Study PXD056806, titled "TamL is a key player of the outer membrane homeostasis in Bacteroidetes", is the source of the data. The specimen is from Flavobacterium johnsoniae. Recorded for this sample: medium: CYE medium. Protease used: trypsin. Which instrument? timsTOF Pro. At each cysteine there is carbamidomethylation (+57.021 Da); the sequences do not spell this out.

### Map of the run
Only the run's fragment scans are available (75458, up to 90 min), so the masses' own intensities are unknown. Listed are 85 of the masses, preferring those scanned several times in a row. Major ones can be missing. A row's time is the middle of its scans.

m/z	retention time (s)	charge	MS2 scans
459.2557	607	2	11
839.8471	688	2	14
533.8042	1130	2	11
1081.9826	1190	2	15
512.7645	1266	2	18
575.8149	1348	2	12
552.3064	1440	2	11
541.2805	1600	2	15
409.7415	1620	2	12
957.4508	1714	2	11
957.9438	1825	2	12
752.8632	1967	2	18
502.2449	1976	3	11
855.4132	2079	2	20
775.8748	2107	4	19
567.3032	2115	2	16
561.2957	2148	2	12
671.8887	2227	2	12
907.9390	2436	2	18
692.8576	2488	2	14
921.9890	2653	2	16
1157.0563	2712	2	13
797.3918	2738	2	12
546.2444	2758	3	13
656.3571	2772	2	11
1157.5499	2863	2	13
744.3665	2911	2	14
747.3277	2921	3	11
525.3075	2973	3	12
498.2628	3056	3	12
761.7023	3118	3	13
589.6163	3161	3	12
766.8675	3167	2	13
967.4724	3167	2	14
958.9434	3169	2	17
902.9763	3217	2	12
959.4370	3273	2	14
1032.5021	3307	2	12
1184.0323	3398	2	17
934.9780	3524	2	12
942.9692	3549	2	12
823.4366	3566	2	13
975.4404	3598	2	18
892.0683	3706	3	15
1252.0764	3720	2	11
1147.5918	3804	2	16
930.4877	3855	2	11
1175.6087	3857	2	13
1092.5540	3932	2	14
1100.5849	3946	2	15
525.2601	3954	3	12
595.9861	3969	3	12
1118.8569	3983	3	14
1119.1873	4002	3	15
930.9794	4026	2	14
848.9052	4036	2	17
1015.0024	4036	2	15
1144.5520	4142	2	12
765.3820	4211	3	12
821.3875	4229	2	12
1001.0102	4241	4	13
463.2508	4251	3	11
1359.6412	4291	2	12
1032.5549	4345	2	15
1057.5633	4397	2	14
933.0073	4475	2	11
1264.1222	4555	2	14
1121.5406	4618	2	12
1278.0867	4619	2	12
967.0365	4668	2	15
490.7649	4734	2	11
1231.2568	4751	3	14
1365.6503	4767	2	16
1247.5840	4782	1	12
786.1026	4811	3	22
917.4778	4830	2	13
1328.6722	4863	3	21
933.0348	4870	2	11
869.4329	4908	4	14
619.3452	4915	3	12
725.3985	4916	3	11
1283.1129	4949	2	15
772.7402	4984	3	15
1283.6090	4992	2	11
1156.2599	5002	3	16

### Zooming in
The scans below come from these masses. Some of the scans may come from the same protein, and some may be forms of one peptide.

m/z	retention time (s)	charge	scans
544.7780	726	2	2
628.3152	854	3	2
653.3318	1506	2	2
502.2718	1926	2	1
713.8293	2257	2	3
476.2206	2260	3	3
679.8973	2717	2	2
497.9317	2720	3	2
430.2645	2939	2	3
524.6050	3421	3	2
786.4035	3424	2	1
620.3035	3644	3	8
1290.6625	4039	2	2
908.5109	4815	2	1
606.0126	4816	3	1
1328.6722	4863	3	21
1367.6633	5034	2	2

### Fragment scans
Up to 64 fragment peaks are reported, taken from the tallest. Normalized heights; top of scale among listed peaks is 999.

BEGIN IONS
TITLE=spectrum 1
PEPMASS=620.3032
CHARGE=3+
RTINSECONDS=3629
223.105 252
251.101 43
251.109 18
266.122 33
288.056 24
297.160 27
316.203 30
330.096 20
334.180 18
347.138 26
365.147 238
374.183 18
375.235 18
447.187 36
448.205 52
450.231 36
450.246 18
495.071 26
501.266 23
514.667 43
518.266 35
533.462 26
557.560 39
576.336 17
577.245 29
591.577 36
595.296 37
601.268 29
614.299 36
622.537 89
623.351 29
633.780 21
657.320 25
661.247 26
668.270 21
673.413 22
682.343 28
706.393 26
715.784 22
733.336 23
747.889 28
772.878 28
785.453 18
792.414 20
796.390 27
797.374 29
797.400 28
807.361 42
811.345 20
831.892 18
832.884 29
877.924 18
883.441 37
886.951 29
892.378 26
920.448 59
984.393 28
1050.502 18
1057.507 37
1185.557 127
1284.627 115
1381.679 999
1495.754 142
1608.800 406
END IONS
Possible sequences: none found

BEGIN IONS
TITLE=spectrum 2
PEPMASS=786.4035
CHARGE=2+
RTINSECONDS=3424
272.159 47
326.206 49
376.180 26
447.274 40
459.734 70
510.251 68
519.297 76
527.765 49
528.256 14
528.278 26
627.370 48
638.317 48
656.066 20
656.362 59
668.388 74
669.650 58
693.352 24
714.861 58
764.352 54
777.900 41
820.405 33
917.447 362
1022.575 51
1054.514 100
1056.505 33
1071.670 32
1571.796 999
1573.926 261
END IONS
Possible sequences:
1) TLGFVHPNTGELMR (90%)
Peak annotations:
  272.16 b_3
  527.77 y_9++
  777.90 p-NH3++
  820.41 y_7
  917.45 y_8
  1054.51 y_9

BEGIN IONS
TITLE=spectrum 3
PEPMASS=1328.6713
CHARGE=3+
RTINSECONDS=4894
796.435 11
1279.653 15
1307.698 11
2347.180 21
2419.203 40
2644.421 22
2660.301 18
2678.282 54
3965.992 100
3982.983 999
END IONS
Possible sequences: not identified

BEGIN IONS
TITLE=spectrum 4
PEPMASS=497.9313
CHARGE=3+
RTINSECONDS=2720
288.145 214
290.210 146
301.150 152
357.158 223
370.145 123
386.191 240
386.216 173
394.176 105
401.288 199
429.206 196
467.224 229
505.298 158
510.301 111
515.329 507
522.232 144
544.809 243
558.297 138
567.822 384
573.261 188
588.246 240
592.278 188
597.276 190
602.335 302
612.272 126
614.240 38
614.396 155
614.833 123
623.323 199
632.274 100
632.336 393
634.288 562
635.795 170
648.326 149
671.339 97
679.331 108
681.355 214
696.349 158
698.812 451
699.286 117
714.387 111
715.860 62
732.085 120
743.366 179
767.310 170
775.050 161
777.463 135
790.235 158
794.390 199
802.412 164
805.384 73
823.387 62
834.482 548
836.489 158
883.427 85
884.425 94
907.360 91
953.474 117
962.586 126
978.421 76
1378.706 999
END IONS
Possible sequences:
1) IDEN(deam)GKGYVNIIR (99%)
Peak annotations:
  301.15 int(N(deam)GK)
  401.29 y_3
  510.30 y_9++
  515.33 y_4
  567.82 y_10++
  614.40 y_5
  623.32 y_11-H2O++
  632.34 y_11++
  777.46 y_6
  834.48 y_7
  962.59 y_8
  1378.71 y_12

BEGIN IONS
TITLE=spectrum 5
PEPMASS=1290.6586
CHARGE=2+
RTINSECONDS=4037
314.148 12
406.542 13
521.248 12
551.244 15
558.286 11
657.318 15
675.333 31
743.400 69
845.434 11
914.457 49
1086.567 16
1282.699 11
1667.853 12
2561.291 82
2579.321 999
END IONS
Possible sequences:
1) SASVASATPAAPAN(deam)PTVELTPELAEGK (35%)
2) SASVASATPAAPANPTVELTPELAEGK isolated at M+1 (20%)
3) other (45%)
Either deamidation, or the instrument picked a heavier isotope.
Peak annotations, assuming the first:
  657.32 b_8-H2O
  675.33 b_8
  743.40 y_7
  914.46 b_11
  1086.57 y_10

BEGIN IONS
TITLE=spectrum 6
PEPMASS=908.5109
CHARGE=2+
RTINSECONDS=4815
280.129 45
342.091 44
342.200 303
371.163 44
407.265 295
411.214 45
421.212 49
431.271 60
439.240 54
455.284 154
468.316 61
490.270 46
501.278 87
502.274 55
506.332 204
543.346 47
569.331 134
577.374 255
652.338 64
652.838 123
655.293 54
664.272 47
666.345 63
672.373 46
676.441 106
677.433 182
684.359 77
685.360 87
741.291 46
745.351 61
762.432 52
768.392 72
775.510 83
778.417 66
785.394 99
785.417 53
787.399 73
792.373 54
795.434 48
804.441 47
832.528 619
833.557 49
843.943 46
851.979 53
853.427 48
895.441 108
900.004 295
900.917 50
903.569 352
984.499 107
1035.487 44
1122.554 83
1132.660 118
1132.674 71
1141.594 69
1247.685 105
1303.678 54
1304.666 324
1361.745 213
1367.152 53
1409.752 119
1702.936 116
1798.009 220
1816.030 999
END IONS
Possible sequences:
1) ILDLNDTQAGVVAVIFK (99%)
Peak annotations:
  342.20 b_3
  407.27 y_3
  455.28 b_4
  506.33 y_4
  569.33 b_5
  577.37 y_5
  666.35 b_6-H2O
  672.37 y_13-H2O++
  676.44 y_6
  684.36 b_6
  768.39 b_7-NH3
  775.51 y_7
  785.39 b_7
  795.43 y_15++
  832.53 y_8
  851.98 y_16++
  895.44 b_8-H2O
  900.00 p-NH3++
  903.57 y_9
  984.50 b_9
  1132.67 y_11
  1247.69 y_12
  1361.75 y_13
  1409.75 b_14
  1702.94 y_16
  1816.03 p

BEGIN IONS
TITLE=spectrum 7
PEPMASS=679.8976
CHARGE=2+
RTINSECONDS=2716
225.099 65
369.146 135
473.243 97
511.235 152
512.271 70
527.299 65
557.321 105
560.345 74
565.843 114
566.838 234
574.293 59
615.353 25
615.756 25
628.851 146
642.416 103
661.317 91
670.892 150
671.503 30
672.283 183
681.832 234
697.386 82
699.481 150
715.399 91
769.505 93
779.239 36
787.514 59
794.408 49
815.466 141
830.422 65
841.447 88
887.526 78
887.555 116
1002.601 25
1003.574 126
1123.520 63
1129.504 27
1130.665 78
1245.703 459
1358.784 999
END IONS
Possible sequences:
1) IDKDTSGLLVVAK (99%)
Peak annotations:
  557.32 y_11-NH3++
  565.84 y_11++
  670.89 p-H2O++
  699.48 y_7
  830.42 b_8
  887.56 y_9
  1130.67 y_11
  1245.70 y_12
  1358.78 p

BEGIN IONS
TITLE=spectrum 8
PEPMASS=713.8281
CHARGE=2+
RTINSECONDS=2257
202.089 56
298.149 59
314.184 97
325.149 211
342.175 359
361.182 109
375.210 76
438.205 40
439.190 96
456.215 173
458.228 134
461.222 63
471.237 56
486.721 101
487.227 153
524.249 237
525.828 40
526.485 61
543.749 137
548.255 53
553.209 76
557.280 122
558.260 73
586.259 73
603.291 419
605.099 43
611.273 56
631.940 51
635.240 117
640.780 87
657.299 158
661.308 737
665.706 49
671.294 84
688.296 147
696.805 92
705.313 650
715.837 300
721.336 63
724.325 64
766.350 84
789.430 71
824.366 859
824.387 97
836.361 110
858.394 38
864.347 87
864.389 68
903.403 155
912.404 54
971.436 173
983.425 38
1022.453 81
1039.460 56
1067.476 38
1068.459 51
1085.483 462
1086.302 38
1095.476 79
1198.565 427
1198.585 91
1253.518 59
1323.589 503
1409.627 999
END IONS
Possible sequences:
1) NNLNFYHYGER (99%)
Peak annotations:
  314.18 a_3
  325.15 b_3-NH3
  342.18 b_3
  361.18 y_3
  438.21 b_4-H2O
  439.19 b_4-NH3
  456.22 b_4
  524.25 y_4
  586.26 b_5-NH3
  603.29 b_5
  661.31 y_5
  705.31 p-NH3++
  766.35 b_6
  824.37 y_6
  903.40 b_7
  971.44 y_7
  1067.48 y_8-H2O
  1068.46 y_8-NH3
  1085.48 y_8
  1198.57 y_9

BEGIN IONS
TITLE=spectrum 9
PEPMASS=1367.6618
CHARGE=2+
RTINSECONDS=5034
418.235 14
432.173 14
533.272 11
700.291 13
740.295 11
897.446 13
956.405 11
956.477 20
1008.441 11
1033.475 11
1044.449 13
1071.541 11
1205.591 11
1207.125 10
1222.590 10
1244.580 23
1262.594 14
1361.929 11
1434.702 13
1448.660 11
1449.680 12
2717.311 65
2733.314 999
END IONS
Possible sequences: no confident match

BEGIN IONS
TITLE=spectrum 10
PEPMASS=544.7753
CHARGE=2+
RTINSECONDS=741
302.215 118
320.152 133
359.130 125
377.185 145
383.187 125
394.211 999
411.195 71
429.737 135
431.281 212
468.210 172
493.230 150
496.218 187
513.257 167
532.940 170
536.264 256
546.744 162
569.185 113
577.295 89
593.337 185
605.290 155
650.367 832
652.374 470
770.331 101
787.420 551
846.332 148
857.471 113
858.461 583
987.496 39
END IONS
Possible sequences:
1) TEAAM(ox)THLAK (90%)
Peak annotations:
  394.21 y_7++
  429.74 y_8++
  536.26 p-NH3++
  787.42 y_7
  858.46 y_8
  987.50 y_9

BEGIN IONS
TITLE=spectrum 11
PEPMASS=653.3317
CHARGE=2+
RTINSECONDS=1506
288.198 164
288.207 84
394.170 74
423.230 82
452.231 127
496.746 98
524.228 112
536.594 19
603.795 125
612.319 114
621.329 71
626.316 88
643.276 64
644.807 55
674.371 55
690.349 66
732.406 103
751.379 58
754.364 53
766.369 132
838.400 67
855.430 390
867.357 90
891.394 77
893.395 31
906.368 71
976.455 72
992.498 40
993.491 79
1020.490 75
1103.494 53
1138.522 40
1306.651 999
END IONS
Possible sequences:
1) VDVHSDLHDIR (99%)
Peak annotations:
  288.21 y_2
  496.75 y_8++
  603.80 y_10++
  644.81 p-NH3++
  751.38 y_6-NH3
  766.37 b_7
  838.40 y_7-NH3
  855.43 y_7
  992.50 y_8

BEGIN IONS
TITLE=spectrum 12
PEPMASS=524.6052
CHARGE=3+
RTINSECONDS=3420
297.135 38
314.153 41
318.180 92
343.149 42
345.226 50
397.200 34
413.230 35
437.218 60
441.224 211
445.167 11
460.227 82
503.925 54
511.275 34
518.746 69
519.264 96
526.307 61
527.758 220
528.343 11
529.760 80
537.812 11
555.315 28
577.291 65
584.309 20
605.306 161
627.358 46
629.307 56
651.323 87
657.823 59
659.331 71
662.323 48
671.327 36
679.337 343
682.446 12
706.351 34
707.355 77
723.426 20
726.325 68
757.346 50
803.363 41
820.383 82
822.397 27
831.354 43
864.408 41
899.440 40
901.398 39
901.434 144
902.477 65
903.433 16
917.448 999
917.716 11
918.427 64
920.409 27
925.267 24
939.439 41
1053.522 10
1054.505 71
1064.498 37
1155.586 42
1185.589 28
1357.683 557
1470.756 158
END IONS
The same neutral mass as scan 2, in a different charge state and at about the same time. Shared peaks include scan 2's y_8, y_9 and y_9++.
Possible sequences:
1) TLGFVHPNTGELMR (99%)
Peak annotations:
  318.18 int(LGF)
  441.22 int(GFVH)
  518.75 y_9-H2O++
  527.76 y_9++
  577.29 b_11++
  605.31 y_5
  679.34 y_12++
  706.35 y_6
  803.36 y_7-NH3
  820.38 y_7
  899.44 y_8-H2O
  917.45 y_8
  1054.51 y_9
  1357.68 y_12
  1470.76 y_13

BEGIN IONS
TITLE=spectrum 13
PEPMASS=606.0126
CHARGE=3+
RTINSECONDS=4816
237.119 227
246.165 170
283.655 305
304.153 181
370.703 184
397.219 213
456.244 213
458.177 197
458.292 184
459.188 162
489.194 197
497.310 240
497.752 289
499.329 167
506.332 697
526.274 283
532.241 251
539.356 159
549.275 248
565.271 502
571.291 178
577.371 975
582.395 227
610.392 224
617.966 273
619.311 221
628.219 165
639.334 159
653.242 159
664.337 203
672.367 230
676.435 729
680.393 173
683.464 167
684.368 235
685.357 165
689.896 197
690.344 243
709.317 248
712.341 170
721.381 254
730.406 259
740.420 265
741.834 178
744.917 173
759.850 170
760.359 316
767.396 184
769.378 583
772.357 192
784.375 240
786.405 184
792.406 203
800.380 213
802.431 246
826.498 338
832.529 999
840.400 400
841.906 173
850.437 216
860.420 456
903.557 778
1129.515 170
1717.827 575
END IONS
The same neutral mass as scan 6, at another charge and at about the same time. Recurring here: that scan's b_6, y_4, y_5, y_6, y_8 and y_9.
Possible sequences:
1) ILDLNDTQAGVVAVIFK (90%)
Peak annotations:
  456.24 int(LDLN)
  506.33 y_4
  577.37 y_5
  672.37 y_13-H2O++
  676.44 y_6
  684.37 b_6
  767.40 b_7-H2O
  832.53 y_8
  903.56 y_9

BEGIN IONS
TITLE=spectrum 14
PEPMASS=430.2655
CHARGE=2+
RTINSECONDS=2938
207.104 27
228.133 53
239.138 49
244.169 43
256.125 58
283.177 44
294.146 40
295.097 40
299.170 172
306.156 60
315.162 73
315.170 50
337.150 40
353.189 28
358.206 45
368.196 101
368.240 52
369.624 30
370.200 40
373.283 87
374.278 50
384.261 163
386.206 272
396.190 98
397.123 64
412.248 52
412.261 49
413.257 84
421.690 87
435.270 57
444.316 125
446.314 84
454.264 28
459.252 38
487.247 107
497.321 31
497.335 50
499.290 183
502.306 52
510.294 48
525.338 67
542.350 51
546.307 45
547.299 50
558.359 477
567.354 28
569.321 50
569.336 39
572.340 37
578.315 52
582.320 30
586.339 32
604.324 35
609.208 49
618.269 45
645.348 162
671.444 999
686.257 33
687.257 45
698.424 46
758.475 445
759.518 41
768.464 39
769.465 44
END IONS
Possible sequences:
1) TSLNAILK (80%)
2) TSLNLIAK (15%)
The fragments do not clearly separate these candidates.
Peak annotations, assuming the first:
  299.17 int(LNA)
  373.28 y_3
  444.32 y_4
  459.25 a_5
  487.25 b_5
  558.36 y_5
  582.32 b_6-H2O
  671.44 y_6
  758.48 y_7

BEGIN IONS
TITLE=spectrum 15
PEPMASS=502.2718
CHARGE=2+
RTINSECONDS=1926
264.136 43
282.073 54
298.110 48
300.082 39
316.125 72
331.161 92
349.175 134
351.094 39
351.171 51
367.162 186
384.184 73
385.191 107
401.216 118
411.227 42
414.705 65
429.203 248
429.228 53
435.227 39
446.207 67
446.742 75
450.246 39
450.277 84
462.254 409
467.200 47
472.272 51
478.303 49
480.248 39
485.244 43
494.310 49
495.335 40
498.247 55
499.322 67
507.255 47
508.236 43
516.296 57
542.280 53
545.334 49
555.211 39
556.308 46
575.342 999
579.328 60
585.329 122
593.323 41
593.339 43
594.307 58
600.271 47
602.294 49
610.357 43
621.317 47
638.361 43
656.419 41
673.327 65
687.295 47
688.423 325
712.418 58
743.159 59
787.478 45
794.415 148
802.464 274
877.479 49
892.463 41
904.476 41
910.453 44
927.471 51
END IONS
Possible sequences:
1) SNNILLSDK (98%)
Peak annotations:
  298.11 b_3-H2O
  316.13 b_3
  331.16 y_3-H2O
  349.18 y_3
  401.22 a_4
  429.20 b_4
  450.25 y_8-NH3++
  462.25 y_4
  575.34 y_5
  638.36 b_6-NH3
  688.42 y_6
  802.46 y_7

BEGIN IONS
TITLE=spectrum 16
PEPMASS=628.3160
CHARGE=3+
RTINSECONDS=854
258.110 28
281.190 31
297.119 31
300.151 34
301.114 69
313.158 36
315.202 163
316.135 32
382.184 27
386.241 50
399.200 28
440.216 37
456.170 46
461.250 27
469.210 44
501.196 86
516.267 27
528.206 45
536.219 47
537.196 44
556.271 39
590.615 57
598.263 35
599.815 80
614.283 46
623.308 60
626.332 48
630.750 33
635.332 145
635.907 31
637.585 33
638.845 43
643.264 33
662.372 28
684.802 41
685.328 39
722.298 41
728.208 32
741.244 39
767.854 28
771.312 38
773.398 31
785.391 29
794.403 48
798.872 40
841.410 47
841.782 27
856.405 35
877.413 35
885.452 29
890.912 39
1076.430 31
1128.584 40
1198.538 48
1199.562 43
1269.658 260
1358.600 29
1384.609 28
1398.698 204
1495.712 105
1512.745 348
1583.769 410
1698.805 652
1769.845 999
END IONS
Possible sequences:
1) IADANEAAAQREEQAPAK (99%)
Peak annotations:
  258.11 int(EQ)
  301.11 int(DAN)
  315.20 y_3
  386.24 y_4
  599.82 y_11++
  614.28 b_6
  626.33 y_12-H2O++
  635.33 y_12++
  1269.66 y_12
  1398.70 y_13
  1495.71 y_14-NH3
  1512.75 y_14
  1583.77 y_15
  1698.81 y_16
  1769.85 y_17

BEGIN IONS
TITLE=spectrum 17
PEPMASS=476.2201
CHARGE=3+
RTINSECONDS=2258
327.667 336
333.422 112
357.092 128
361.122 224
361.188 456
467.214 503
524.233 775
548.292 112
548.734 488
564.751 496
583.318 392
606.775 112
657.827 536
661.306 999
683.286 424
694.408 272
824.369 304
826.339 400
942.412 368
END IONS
Same neutral mass as scan 8, in a different charge state and at about the same time. The peaks in common include scan 8's y_3, y_5 and y_6.
Possible sequences:
1) NNLNFYHYGER (90%)
Peak annotations:
  361.19 y_3
  661.31 y_5
  824.37 y_6

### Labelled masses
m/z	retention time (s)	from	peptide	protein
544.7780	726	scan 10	TEAAM(ox)THLAK	Pseudouridine synthase (A0A1M5M353)
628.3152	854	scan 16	IADANEAAAQREEQAPAK	Helicase HerA-like C-terminal domain-containing protein (A0A1M5T770)
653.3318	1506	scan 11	VDVHSDLHDIR	Iron-regulated ABC transporter permease protein SufD (A0A1M5H9W3)
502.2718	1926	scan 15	SNNILLSDK	Iron-regulated ABC transporter permease protein SufD (A0A1M5H9W3)
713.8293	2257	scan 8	NNLNFYHYGER	Iron-regulated ABC transporter permease protein SufD (A0A1M5H9W3)
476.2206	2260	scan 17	NNLNFYHYGER	Iron-regulated ABC transporter permease protein SufD (A0A1M5H9W3)
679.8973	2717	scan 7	IDKDTSGLLVVAK	Pseudouridine synthase (A0A1M5M353)
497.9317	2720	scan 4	IDEN(deam)GKGYVNIIR	Helicase HerA-like C-terminal domain-containing protein (A0A1M5T770)
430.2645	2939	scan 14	TSLNAILK (uncertain)	Iron-regulated ABC transporter permease protein SufD (A0A1M5H9W3), if the peptide is right
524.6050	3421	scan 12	TLGFVHPNTGELMR	Pseudouridine synthase (A0A1M5M353)
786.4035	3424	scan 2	TLGFVHPNTGELMR	Pseudouridine synthase (A0A1M5M353)
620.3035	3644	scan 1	unlabelled	-
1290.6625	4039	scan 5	SASVASATPAAPAN(deam)PTVELTPELAEGK (only a guess)	Hypothetical lipoprotein (A5FHU7), if the peptide is right
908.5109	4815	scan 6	ILDLNDTQAGVVAVIFK	Helicase HerA-like C-terminal domain-containing protein (A0A1M5T770)
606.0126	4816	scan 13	ILDLNDTQAGVVAVIFK	Helicase HerA-like C-terminal domain-containing protein (A0A1M5T770)
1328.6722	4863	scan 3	unlabelled	-
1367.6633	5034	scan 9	unlabelled	-

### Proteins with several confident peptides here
- Scans 2, 7, 10 and 12: 3 peptides of Pseudouridine synthase (SAMN05444388_10430, A0A1M5M353). These scans cover residues 152-174 and 305-318 of its 347 residues.
- Scans 4, 6, 13 and 16: 3 peptides of Helicase HerA-like C-terminal domain-containing protein (SAMN05444388_11114, A0A1M5T770). These scans cover residues 146-162, 236-248 and 449-466 of its 505 residues.
- Scans 8, 11, 15 and 17: 3 peptides of Iron-regulated ABC transporter permease protein SufD (SAMN05444388_101762, A0A1M5H9W3). These scans cover residues 18-28, 267-277 and 344-352 of its 438 residues. Scan 14 may belong here too.